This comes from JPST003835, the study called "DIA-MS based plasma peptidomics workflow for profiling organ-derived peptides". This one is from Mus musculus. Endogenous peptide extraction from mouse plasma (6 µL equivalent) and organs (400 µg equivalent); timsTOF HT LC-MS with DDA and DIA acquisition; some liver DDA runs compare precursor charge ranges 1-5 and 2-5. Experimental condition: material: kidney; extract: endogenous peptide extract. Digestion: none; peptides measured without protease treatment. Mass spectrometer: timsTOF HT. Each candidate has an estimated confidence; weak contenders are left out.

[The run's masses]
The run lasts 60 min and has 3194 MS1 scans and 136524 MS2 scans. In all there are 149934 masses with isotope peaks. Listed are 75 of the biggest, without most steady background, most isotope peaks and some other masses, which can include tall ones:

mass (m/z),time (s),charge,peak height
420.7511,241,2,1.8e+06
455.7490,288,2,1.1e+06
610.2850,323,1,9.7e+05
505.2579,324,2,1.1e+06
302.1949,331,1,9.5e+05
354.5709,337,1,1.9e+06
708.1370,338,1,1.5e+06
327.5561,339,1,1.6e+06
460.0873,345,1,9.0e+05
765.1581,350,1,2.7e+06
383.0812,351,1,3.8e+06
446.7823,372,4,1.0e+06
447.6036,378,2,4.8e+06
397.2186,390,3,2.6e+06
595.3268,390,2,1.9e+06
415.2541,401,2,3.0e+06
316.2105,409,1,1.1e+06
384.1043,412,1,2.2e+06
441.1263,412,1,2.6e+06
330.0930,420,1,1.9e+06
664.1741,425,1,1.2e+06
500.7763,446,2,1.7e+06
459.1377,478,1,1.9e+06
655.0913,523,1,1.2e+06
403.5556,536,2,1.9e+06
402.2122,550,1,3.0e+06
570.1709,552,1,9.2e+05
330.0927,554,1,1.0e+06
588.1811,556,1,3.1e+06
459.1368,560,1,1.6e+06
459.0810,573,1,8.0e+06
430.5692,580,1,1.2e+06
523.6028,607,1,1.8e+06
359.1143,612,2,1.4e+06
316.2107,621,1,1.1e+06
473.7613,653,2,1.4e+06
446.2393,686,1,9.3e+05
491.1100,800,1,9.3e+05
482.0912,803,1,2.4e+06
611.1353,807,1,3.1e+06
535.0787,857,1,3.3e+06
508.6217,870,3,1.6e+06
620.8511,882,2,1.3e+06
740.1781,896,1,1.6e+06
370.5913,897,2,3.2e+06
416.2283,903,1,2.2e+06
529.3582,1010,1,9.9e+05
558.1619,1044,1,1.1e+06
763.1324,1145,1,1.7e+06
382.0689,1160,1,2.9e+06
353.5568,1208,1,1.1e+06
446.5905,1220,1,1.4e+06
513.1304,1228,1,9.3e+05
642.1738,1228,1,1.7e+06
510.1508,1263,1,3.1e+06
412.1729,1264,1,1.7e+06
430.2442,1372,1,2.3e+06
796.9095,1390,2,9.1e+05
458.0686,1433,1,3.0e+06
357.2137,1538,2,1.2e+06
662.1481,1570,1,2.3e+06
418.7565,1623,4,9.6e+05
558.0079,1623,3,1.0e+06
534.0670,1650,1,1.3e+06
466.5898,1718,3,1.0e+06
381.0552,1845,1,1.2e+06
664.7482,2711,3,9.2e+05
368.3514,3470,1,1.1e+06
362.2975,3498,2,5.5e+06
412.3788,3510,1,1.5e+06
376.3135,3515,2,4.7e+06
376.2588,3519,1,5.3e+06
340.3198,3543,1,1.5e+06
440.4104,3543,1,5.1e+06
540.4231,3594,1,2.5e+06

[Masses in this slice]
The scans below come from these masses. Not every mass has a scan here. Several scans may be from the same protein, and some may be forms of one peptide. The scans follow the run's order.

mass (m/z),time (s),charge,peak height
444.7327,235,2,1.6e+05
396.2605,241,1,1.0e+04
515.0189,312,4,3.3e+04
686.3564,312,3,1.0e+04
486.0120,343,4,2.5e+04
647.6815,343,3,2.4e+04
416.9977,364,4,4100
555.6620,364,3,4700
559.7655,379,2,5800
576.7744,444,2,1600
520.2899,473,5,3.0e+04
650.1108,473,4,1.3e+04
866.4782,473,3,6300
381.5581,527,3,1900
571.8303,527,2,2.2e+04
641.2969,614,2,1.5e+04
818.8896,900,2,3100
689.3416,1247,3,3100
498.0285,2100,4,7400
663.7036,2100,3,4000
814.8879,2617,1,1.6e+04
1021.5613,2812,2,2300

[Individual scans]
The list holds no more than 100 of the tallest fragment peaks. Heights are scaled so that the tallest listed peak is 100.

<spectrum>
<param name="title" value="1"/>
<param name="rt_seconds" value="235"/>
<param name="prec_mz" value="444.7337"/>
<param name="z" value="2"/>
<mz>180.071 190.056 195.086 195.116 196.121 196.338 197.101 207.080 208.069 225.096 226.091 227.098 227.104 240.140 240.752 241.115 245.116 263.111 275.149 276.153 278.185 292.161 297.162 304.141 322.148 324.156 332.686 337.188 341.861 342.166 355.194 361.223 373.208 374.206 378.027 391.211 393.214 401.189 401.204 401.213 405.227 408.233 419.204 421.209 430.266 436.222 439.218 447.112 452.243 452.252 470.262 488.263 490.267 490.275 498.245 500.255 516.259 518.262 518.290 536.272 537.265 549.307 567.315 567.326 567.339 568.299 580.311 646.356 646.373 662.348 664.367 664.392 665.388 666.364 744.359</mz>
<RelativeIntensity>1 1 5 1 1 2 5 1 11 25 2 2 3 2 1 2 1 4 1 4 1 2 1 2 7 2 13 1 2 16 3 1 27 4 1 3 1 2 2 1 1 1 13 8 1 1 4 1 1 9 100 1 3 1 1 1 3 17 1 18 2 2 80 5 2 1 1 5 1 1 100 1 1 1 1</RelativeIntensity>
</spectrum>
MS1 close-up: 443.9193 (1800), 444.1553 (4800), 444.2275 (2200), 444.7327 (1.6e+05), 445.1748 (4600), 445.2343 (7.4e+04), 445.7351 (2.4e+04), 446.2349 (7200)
Interpreted peaks: 197.10 = a2 | 225.10 = b2 | 227.10 = int PE | 276.15 = y2 | 304.14 = b3-H2O | 322.15 = b3 | 324.16 = int PPE | 332.69 = y6++ | 355.19 = y3-H2O | 373.21 = y3 | 391.21 = a4 | 401.19 = b4-H2O | 401.21 = y7++ | 419.20 = b4 | 421.21 = int PPPE | 436.22 = parent-NH3++ | 452.25 = y4-H2O | 470.26 = y4 | 488.26 = a5 | 498.25 = b5-H2O | 516.26 = b5 | 518.26 = int PPPPE | 549.31 = y5-H2O | 567.32 = y5 | 646.36 = y6-H2O | 664.37 = y6
Sequence: SHPPPPEK (very strong)

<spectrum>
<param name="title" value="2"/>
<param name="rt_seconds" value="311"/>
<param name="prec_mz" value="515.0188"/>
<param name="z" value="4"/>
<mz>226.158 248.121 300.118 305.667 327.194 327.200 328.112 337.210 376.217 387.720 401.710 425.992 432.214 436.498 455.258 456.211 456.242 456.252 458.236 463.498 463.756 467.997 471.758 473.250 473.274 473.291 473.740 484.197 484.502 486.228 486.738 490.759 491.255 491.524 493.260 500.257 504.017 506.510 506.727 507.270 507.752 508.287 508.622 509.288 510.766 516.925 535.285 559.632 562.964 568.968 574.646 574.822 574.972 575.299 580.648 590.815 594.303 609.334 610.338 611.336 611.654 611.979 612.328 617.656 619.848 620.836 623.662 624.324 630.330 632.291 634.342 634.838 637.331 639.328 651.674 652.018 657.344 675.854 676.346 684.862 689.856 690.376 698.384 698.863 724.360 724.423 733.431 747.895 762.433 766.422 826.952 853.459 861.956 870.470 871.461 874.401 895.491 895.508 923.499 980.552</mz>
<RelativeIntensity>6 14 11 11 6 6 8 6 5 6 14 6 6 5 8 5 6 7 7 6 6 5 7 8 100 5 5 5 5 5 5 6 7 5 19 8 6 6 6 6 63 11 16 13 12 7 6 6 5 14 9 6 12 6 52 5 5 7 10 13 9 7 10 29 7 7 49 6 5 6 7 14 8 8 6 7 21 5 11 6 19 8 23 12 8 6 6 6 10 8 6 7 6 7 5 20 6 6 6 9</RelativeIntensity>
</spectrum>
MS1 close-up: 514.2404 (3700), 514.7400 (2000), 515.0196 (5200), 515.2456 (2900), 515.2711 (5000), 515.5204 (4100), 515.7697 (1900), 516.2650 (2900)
Interpreted peaks: 248.12 = y2 | 300.12 = b3-H2O | 305.67 = y5++ | 376.22 = y3 | 455.26 = y4-H2O | 456.24 = y4-NH3 | 468.00 = y16++++ | 473.27 = y4 | 493.26 = y17++++ | 508.29 = int KELH | 508.62 = y13+++ | 510.77 = parent-NH3++++ | 580.65 = y15+++ | 594.30 = b11-H2O++ | 610.34 = y5 | 623.66 = y16+++ | 657.34 = y17+++ | 698.38 = y12++ | 724.36 = b13++ | 762.43 = y13++ | 826.95 = y14++ | 861.96 = y15-NH3++ | 870.47 = y15++ | 980.55 = y8
Sequence: STESEKSAKEKELHPKTQ (very strong)

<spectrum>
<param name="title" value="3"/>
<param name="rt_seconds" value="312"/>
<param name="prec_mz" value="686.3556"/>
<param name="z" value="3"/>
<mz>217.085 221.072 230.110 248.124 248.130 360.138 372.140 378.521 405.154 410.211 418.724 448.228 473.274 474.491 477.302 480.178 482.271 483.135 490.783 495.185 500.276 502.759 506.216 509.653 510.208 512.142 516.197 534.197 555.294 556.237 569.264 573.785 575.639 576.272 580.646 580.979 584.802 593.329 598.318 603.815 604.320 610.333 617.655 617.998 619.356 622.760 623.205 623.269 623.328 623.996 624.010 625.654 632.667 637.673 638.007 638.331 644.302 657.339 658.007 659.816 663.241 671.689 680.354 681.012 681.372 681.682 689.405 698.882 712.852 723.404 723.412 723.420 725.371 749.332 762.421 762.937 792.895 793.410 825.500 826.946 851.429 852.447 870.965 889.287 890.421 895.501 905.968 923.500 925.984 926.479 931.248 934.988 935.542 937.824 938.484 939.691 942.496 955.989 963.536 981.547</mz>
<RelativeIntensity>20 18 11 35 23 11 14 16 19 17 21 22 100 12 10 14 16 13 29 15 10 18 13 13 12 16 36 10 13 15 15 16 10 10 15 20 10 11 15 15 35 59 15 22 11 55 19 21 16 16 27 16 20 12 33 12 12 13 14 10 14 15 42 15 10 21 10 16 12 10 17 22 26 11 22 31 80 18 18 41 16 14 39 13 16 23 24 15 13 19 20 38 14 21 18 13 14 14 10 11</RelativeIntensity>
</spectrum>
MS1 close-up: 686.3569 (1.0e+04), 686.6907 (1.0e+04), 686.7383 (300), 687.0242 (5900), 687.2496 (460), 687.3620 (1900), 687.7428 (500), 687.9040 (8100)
The same neutral mass as scan 2, in a different charge state and at about the same time. Shared peaks include that scan's y2, y4, y5, y13++, y14++, y15+++ and y17+++.
Interpreted peaks: 230.11 = y2-H2O | 248.12 = y2 | 405.15 = b4 | 473.27 = y4 | 482.27 = y8-NH3++ | 490.78 = y8++ | 516.20 = b5-H2O | 534.20 = b5 | 555.29 = y9++ | 580.65 = y15+++ | 580.98 = y15+++ 13C | 610.33 = y5 | 619.36 = y10++ | 657.34 = y17+++ | 680.35 = parent-H2O+++ | 723.41 = y6 | 749.33 = b7 | 762.42 = y13++ | 792.90 = b14++ | 826.95 = y14++ | 852.45 = y7 | 925.98 = y16-H2O++ | 926.48 = y16-NH3++ | 934.99 = y16++ | 955.99 = b17++ | 963.54 = y8-NH3
Sequence: STESEKSAKEKELHPKTQ (very strong)

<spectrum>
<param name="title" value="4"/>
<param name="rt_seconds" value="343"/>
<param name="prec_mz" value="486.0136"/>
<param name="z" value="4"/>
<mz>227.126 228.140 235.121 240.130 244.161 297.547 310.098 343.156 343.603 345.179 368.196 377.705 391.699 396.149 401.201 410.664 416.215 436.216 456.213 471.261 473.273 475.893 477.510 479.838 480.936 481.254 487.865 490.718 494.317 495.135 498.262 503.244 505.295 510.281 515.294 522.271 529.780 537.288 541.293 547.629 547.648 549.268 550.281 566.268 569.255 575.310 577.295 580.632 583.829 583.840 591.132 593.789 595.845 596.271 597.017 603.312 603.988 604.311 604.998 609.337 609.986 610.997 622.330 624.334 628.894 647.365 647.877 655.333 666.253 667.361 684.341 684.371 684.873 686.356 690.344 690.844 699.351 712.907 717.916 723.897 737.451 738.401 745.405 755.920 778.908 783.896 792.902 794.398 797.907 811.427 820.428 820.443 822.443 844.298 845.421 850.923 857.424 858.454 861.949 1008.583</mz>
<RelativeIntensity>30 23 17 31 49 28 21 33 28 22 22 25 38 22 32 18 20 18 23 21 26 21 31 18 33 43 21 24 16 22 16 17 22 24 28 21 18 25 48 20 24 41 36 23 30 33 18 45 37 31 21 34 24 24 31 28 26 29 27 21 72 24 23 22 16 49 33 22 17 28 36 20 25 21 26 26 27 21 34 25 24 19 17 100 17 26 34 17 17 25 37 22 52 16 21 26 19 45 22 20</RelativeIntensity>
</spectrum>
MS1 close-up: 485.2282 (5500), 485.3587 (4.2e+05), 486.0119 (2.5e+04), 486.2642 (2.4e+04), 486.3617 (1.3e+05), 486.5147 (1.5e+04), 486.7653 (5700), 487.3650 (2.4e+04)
Interpreted peaks: 244.16 = y2 | 494.32 = y4 | 522.27 = b10-H2O++ | 575.31 = y10-NH3++ | 583.83 = y10++ | 609.99 = y16+++ | 647.88 = y11++ | 755.92 = y13++ | 811.43 = y14-H2O++ | 820.44 = y14++ | 861.95 = y15-H2O++ | 1008.58 = y8
Sequence: LSTESEKSAKEKELHPK (very strong)

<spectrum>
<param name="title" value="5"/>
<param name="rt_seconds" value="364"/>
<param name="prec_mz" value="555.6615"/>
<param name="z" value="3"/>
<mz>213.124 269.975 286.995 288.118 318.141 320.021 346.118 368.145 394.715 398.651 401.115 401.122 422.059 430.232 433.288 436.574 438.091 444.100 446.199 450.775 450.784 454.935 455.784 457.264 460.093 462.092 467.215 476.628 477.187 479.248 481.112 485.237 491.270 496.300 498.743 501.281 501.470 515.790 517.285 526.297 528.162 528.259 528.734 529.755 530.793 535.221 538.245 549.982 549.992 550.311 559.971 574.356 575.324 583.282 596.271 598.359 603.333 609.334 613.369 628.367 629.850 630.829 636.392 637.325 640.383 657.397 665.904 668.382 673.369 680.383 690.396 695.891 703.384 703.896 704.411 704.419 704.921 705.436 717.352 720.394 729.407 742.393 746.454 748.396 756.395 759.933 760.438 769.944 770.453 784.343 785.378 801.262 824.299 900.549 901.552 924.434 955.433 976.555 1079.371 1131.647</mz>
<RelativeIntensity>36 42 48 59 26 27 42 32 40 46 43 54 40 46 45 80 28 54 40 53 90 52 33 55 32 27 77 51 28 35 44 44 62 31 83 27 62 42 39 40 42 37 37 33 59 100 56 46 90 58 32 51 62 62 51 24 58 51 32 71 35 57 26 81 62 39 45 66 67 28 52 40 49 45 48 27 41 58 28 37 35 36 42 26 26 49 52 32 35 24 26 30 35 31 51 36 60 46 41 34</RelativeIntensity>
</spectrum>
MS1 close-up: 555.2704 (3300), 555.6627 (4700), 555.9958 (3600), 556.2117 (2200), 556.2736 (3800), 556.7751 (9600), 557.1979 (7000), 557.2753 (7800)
Interpreted peaks: 450.78 = y8++ | 549.98 = parent-NH3+++ | 574.36 = y5 | 628.37 = b5 | 657.40 = y6-H2O | 703.38 = b12++ | 704.42 = y12++ | 704.92 = y12++ 13C | 748.40 = b6-NH3 | 759.93 = b13++ | 760.44 = y13-NH3++ | 900.55 = y8
Sequence: KEKELHPKTQSVLK (strong)

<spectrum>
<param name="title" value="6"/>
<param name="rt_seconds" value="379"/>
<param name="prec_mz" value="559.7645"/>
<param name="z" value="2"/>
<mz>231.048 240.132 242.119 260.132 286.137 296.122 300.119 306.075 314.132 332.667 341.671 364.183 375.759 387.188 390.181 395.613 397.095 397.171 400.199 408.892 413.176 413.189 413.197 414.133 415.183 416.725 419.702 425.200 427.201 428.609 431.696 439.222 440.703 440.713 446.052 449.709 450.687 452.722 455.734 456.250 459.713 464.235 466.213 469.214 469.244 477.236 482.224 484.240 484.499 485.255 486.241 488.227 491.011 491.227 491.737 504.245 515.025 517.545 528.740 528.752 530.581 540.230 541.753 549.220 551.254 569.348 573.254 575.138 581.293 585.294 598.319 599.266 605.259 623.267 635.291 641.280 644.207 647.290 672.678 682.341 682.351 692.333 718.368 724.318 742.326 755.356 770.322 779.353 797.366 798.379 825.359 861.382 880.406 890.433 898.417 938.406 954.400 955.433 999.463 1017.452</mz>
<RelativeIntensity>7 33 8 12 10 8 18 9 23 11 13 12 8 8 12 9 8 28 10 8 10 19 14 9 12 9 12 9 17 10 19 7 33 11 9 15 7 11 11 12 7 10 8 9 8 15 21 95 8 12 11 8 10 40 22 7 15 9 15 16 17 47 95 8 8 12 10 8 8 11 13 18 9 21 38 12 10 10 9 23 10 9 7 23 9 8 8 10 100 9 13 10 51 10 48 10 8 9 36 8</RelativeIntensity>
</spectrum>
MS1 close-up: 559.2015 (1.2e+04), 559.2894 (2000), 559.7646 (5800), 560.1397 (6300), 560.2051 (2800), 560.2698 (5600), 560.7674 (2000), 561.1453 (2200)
Interpreted peaks: 240.13 = b2-H2O | 296.12 = int PTD-H2O | 314.13 = int PTD | 332.67 = b6-H2O++ | 341.67 = b6++ | 390.18 = b7-H2O++ | 415.18 = int PTDT | 425.20 = int PEPT | 440.70 = b8-H2O++ | 449.71 = b8++ | 484.24 = b4 | 491.23 = b9-H2O++ | 540.23 = int PEPTD | 551.25 = parent-NH3++ | 581.29 = b5 | 635.29 = y6 | 641.28 = int PEPTDT | 682.34 = b6 | 779.35 = b7-H2O | 797.37 = b7 | 861.38 = y8 | 880.41 = b8-H2O | 898.42 = b8 | 999.46 = b9
Sequence: KEPEPTDTTT (very strong)

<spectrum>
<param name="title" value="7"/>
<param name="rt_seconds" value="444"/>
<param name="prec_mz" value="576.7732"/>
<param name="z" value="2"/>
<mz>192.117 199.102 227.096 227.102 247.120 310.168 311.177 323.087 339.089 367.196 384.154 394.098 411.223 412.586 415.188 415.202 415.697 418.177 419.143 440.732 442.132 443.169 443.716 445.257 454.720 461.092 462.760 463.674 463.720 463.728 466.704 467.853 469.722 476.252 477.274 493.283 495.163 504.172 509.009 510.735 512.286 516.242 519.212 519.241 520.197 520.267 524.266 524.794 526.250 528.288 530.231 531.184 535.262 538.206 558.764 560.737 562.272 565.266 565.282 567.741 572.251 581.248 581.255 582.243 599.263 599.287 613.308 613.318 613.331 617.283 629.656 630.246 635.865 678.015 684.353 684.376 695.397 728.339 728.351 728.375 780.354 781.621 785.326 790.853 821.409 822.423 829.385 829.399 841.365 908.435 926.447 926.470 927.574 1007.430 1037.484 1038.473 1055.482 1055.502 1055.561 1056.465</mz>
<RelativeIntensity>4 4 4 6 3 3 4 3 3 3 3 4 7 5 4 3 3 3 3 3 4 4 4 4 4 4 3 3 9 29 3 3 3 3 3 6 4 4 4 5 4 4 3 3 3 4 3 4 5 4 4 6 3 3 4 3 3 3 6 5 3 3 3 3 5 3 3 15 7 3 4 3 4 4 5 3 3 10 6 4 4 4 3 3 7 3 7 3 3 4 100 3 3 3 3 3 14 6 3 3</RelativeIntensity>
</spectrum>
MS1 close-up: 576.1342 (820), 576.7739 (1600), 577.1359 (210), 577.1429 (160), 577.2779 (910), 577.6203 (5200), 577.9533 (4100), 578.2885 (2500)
Interpreted peaks: 227.10 = b2 | 411.22 = y3 | 415.20 = y7++ | 454.72 = y8-H2O++ | 463.73 = y8++ | 519.24 = y9-H2O++ | 613.32 = y5 | 728.35 = y6 | 829.40 = y7 | 908.44 = y8-H2O | 926.45 = y8 | 1037.48 = y9-H2O | 1038.47 = y9-NH3 | 1055.48 = y9
Sequence: PEPTDTTTYK (very strong)

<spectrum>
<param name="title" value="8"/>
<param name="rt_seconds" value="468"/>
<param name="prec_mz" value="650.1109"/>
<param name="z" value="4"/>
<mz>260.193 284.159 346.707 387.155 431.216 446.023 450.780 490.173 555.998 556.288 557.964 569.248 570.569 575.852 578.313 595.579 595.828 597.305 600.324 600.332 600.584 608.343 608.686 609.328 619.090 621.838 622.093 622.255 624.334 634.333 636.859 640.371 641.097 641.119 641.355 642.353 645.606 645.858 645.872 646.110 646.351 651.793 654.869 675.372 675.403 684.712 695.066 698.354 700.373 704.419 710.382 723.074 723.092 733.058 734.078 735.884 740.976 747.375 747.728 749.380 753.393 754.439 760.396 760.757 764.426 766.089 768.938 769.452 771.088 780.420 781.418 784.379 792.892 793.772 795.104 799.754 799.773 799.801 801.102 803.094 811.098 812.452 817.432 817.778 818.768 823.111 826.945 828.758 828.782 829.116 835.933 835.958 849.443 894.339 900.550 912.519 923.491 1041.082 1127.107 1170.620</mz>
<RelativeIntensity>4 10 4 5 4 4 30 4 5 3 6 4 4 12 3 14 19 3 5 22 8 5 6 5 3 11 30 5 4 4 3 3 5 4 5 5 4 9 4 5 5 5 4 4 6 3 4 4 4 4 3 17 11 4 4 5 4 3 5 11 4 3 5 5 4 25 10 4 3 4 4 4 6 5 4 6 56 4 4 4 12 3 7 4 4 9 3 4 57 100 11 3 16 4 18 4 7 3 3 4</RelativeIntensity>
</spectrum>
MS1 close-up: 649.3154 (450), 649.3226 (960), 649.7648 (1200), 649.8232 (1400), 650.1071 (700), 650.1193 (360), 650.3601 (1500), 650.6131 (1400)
Against scan 5, this peptide measures about 932.45 Da heavier. Shared peaks include that scan's y8, y8++ and y12++.
Interpreted peaks: 260.19 = y2 | 284.16 = b3-H2O | 431.22 = b4 | 450.78 = y8++ | 575.85 = y10++ | 608.34 = y16+++ | 621.84 = y22++++ | 622.09 = y22++++ 13C | 640.37 = y11++ | 645.61 = parent-H2O++++ | 645.86 = parent-NH3++++ | 646.11 = parent-NH3++++ 13C | 675.37 = b18+++ | 675.40 = y6 | 704.42 = y12++ | 723.07 = y19+++ | 766.09 = y20+++ | 768.94 = y13++ | 799.77 = y21+++ | 817.78 = b22+++ | 828.78 = y22+++ | 829.12 = y22+++ 13C | 849.44 = b15++ | 900.55 = y8
Sequence: LSTESEKSAKEKELHPKTQSVLK (very strong)

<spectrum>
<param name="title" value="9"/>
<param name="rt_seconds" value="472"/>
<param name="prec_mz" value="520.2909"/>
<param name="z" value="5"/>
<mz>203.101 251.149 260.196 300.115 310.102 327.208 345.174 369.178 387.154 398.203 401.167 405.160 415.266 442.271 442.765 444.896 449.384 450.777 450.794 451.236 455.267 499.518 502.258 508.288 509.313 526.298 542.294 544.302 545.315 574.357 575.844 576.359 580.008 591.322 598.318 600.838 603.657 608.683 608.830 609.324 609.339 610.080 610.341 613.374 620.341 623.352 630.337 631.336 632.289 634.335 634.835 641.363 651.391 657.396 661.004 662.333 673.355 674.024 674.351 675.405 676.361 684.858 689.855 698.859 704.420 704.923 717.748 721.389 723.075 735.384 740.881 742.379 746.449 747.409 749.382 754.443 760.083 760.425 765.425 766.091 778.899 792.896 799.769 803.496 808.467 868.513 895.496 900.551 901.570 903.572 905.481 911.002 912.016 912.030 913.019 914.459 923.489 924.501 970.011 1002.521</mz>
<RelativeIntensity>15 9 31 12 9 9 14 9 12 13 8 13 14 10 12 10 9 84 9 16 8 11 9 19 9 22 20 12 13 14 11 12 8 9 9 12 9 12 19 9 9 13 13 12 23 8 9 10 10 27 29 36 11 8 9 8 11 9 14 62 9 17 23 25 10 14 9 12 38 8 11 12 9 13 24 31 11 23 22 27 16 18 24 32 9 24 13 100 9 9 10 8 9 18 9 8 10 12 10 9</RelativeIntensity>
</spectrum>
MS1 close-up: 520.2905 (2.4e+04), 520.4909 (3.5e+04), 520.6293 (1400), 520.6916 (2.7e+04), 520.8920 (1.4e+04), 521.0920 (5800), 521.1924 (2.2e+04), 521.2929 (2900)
The same neutral mass as scan 8, in a different charge state and at about the same time. The peaks in common include scan 8's y6, y8, y8++, y10++, y12++, y19+++, y20+++ and y21+++.
Interpreted peaks: 260.20 = y2 | 405.16 = int STES | 415.27 = int KSAK | 442.27 = y8-NH3++ | 450.78 = y8++ | 508.29 = int KELH | 542.29 = int PKTQS | 574.36 = y5 | 575.84 = y10++ | 641.36 = int PKTQSV | 657.40 = y6-H2O | 675.41 = y6 | 704.42 = y12++ | 704.92 = y12++ 13C | 723.08 = y19+++ | 760.43 = y13-NH3++ | 766.09 = y20+++ | 799.77 = y21+++ | 803.50 = y7 | 868.51 = y15++ | 900.55 = y8 | 912.02 = y16++
Sequence: LSTESEKSAKEKELHPKTQSVLK (very strong)

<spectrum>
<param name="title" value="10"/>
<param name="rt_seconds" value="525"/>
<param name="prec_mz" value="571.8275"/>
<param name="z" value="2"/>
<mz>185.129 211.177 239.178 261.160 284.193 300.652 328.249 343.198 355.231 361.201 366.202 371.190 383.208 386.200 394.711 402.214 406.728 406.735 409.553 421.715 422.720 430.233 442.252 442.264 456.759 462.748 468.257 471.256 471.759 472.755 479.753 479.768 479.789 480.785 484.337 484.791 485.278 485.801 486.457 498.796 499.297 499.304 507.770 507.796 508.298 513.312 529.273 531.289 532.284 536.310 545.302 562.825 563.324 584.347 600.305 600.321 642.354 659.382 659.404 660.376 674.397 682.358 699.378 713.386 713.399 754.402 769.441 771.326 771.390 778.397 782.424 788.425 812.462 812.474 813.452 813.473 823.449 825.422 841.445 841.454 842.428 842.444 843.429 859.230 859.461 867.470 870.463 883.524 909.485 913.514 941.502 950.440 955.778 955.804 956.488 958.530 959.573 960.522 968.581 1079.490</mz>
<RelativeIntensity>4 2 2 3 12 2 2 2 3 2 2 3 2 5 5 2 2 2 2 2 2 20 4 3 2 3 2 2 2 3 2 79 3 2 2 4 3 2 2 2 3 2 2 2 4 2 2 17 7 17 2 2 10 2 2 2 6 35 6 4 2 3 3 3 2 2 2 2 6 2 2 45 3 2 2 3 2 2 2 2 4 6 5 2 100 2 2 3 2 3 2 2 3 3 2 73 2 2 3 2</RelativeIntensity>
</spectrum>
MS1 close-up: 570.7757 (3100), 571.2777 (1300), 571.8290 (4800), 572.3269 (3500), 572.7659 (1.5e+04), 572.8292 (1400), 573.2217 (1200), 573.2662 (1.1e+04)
Interpreted peaks: 185.13 = b2 | 284.19 = b3 | 355.23 = b4 | 386.20 = y6-NH3++ | 394.71 = y6++ | 421.72 = y7-NH3++ | 430.23 = y7++ | 442.25 = b8++ | 471.26 = y8-NH3++ | 471.76 = y8-NH3++ 13C | 479.77 = y8++ | 498.80 = b9++ | 513.31 = int KRDL | 529.27 = int EKRD | 531.29 = y4 | 536.31 = y9++ | 562.83 = parent-H2O++ | 642.35 = y5-NH3 | 659.38 = y5 | 771.39 = y6-NH3 | 788.43 = y6 | 841.45 = y7-H2O | 842.44 = y7-NH3 | 859.46 = y7 | 941.50 = y8-NH3 | 958.53 = y8
Sequence: AIVAEKRDLQ (very strong)

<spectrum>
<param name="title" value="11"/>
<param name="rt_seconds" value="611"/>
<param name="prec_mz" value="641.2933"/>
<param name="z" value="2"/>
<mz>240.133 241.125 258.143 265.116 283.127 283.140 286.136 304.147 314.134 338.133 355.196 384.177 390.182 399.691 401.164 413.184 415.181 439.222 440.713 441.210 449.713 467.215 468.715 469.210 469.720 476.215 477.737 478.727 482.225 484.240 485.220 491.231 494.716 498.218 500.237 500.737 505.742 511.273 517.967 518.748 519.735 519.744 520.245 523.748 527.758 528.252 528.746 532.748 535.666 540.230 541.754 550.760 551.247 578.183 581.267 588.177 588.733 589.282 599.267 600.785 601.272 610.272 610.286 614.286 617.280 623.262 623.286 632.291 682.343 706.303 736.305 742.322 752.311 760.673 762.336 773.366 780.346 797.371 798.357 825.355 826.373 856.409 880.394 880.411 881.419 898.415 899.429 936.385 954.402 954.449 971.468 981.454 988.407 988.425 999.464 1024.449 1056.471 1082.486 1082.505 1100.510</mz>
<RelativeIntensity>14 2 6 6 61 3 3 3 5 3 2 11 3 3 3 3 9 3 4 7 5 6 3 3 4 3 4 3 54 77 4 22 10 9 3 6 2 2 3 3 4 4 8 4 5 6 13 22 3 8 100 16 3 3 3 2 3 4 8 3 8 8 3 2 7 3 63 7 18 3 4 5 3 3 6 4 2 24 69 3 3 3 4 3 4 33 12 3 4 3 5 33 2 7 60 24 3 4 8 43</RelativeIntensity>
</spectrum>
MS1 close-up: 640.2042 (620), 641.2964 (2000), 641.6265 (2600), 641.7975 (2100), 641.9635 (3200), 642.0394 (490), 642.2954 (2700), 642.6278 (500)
Compared with scan 6, the neutral mass is about 163.06 Da heavier. The peaks in common include that scan's b4, b6, b7, b8, b8++ and b9. Moved by the same mass: scan 6's y6 to 798.36 (y7 here), y8 to 1024.45 (y9 here).
Interpreted peaks: 240.13 = b2-H2O | 258.14 = b2 | 265.12 = y2-H2O | 283.13 = y2 | 314.13 = int PTD | 355.20 = b3 | 384.18 = y3 | 390.18 = b7-H2O++ | 415.18 = int PTDT | 440.71 = b8-H2O++ | 449.71 = b8++ | 467.22 = b4-NH3 | 484.24 = b4 | 485.22 = y4 | 491.23 = b9-H2O++ | 500.24 = b9++ | 540.23 = int PEPTD | 541.75 = b10-H2O++ | 550.76 = b10++ | 617.28 = int PTDTTT | 632.29 = parent-H2O++ | 682.34 = b6 | 780.35 = b7-NH3 | 797.37 = b7 | 798.36 = y7 | 880.41 = b8-H2O | 898.42 = b8 | 971.47 = a9 | 981.45 = b9-H2O | 999.46 = b9 | 1024.45 = y9 | 1082.51 = b10-H2O | 1100.51 = b10
Sequence: KEPEPTDTTTY (very strong)

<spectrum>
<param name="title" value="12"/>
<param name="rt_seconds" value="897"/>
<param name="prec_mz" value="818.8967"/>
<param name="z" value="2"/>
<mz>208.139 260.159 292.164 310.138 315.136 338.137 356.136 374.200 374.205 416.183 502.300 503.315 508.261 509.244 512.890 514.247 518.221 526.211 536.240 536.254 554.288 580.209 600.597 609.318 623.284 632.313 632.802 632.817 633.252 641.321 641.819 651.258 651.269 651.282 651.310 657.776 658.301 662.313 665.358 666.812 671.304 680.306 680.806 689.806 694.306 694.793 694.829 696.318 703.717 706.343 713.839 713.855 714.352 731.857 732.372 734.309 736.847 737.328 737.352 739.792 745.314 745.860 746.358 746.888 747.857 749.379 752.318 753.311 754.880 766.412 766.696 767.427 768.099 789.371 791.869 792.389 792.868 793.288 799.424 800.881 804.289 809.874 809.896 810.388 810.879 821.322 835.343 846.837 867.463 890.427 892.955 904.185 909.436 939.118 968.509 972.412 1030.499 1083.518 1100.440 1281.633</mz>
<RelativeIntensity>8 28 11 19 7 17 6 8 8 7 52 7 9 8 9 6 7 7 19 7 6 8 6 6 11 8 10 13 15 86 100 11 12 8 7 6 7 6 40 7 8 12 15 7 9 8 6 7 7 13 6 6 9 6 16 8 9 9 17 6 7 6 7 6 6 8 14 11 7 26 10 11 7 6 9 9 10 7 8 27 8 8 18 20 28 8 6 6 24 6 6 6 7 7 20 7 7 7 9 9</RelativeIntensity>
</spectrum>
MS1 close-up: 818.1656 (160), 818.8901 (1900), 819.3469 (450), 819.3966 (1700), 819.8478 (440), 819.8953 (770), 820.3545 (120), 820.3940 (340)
Interpreted peaks: 260.16 = y2 | 292.16 = int YK | 338.14 = b3-H2O | 374.21 = y3 | 502.30 = y4 | 536.24 = b5-H2O | 623.28 = b11-H2O++ | 632.31 = y11-H2O++ | 632.80 = y11-NH3++ | 641.32 = y11++ | 641.82 = y11++ 13C | 651.26 = b6-H2O | 665.36 = y5 | 680.31 = b12-H2O++ | 680.81 = b12-NH3++ | 736.85 = b13-H2O++ | 737.35 = b13-NH3++ | 745.86 = b13++ | 746.36 = b13++ 13C | 749.38 = y6-NH3 | 752.32 = b7-H2O | 766.41 = y6 | 809.87 = parent-H2O++ | 810.39 = parent-NH3++ | 867.46 = y7 | 968.51 = y8 | 972.41 = b9 | 1083.52 = y9 | 1281.63 = y11
Sequence: EPEPTDTTTYKNLQ (strong)

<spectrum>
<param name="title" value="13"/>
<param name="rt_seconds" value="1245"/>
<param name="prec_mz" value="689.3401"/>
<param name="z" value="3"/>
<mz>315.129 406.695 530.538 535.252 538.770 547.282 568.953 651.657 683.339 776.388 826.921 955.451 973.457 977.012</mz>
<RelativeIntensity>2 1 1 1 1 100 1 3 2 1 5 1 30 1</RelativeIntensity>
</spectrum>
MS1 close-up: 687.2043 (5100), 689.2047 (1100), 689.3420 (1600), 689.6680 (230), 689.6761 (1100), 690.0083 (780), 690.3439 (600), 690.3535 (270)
Interpreted peaks: 315.13 = b3 | 538.77 = y9-NH3++ | 547.28 = y9++ | 651.66 = y17+++ | 683.34 = parent-H2O+++ | 776.39 = y13++ | 826.92 = y14++ | 955.45 = b9-H2O | 973.46 = b9
Sequence: (+42.01)-ASNVTNKTDPRSMNSRVF (weak)

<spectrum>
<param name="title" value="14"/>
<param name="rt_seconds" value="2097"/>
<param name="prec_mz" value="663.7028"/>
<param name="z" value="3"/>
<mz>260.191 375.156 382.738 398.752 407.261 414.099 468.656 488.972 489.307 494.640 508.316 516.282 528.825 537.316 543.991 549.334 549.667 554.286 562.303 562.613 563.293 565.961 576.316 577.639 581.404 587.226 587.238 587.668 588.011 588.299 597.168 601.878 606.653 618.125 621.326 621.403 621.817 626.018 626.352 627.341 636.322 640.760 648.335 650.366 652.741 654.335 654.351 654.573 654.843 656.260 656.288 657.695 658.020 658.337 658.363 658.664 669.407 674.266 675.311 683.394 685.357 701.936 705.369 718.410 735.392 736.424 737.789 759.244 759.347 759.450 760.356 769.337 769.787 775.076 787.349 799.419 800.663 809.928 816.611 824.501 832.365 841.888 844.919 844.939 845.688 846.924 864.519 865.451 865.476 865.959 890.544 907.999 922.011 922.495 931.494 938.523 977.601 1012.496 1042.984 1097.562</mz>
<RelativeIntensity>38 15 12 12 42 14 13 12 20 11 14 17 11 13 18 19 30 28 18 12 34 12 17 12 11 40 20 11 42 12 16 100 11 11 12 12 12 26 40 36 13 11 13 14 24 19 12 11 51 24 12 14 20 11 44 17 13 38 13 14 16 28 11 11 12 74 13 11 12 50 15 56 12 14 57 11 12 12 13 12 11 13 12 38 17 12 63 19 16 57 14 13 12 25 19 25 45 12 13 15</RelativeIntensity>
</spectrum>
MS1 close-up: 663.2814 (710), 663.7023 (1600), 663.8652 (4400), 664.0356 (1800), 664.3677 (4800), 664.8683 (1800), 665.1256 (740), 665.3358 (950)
Interpreted peaks: 407.26 = y3 | 489.31 = y8++ | 508.32 = y4 | 549.33 = y14+++ | 549.67 = y14+++ 13C | 554.29 = b10-H2O++ | 563.29 = b10++ | 587.23 = b5 | 601.88 = y10++ | 621.40 = y5 | 626.02 = y16+++ | 626.35 = y16+++ 13C | 627.34 = b11++ | 656.26 = b6-H2O | 657.70 = parent-H2O+++ | 658.02 = parent-NH3+++ | 674.27 = b6 | 701.94 = y12++ | 718.41 = y6-H2O | 736.42 = y6 | 759.35 = a7 | 759.45 = y13++ | 769.34 = b7-H2O | 787.35 = b7 | 864.52 = y7 | 865.45 = b15++ | 938.52 = y16++ | 977.60 = y8 | 1012.50 = b9
Sequence: (+42.01)-ADDKDSLPKLKDLTFLK (very strong)

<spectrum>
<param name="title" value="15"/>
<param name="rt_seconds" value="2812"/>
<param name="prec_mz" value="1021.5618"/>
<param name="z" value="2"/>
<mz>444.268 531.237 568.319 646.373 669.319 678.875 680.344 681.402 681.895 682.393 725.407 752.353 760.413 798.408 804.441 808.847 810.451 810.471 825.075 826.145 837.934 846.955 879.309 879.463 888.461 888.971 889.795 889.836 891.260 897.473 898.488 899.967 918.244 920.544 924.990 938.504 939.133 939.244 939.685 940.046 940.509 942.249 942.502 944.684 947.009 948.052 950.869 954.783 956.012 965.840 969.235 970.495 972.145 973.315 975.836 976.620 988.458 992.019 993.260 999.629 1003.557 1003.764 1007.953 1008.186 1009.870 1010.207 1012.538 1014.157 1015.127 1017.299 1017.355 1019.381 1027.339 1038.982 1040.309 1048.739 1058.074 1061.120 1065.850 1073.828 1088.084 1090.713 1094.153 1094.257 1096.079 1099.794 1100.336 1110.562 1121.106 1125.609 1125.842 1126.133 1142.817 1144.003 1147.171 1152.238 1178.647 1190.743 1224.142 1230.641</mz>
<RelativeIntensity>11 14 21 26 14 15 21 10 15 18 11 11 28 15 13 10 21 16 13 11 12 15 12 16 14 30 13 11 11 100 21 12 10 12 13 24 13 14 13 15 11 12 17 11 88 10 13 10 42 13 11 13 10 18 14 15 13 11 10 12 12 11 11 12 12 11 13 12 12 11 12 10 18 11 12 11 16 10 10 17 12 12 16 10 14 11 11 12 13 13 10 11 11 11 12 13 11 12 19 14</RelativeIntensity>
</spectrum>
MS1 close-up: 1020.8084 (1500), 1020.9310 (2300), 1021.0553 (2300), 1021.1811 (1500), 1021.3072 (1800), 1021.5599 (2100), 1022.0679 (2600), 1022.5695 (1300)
Interpreted peaks: 568.32 = b5 | 646.37 = b12++ | 680.34 = y7 | 681.40 = b6 | 681.90 = b13++ | 682.39 = b13++ 13C | 725.41 = b14++ | 760.41 = b15-NH3++ | 810.45 = b7 | 846.96 = b17-H2O++ | 879.46 = b8-H2O | 897.47 = b8 | 947.01 = b19-H2O++ | 956.01 = b19++ | 1012.54 = parent-H2O++ | 1178.65 = b11
Sequence: RSPNLLESPLALASSSSTVL (strong)

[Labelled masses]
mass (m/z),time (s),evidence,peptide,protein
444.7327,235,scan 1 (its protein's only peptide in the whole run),SHPPPPEK,Nbdy (rests on one peptide)
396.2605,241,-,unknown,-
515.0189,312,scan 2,STESEKSAKEKELHPKTQ,Ndufv3
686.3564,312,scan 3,STESEKSAKEKELHPKTQ,Ndufv3
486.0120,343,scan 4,LSTESEKSAKEKELHPK,Ndufv3
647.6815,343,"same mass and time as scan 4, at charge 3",LSTESEKSAKEKELHPK,Ndufv3
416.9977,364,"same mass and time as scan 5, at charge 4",KEKELHPKTQSVLK,Ndufv3
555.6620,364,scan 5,KEKELHPKTQSVLK,Ndufv3
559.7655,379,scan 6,KEPEPTDTTT,Ndufv3
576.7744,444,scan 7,PEPTDTTTYK,Ndufv3
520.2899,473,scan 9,LSTESEKSAKEKELHPKTQSVLK,Ndufv3
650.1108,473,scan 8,LSTESEKSAKEKELHPKTQSVLK,Ndufv3
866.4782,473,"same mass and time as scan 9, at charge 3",LSTESEKSAKEKELHPKTQSVLK,Ndufv3
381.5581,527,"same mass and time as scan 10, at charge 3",AIVAEKRDLQ,Lrpprc
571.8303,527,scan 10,AIVAEKRDLQ,Lrpprc
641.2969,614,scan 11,KEPEPTDTTTY,Ndufv3
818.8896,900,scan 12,EPEPTDTTTYKNLQ,Ndufv3
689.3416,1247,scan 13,(+42.01)-ASNVTNKTDPRSMNSRVF (uncertain),"Hnrnpc, if the peptide is right"
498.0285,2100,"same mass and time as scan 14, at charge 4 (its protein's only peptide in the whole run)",(+42.01)-ADDKDSLPKLKDLTFLK,"Predicted gene, 58354 (A0AAQ4VMW9) (rests on one peptide)"
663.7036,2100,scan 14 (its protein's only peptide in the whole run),(+42.01)-ADDKDSLPKLKDLTFLK,"Predicted gene, 58354 (A0AAQ4VMW9) (rests on one peptide)"
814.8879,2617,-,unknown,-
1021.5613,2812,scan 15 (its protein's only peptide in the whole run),RSPNLLESPLALASSSSTVL,Tmem116 (rests on one peptide)

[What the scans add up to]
- Scans 2, 3, 4, 5, 6, 7, 8, 9, 11 and 12: 8 peptides of NADH dehydrogenase [ubiquinone] flavoprotein 3, mitochondrial (Ndufv3, Q8BK30). These scans cover residues 35-71 of its 104 residues.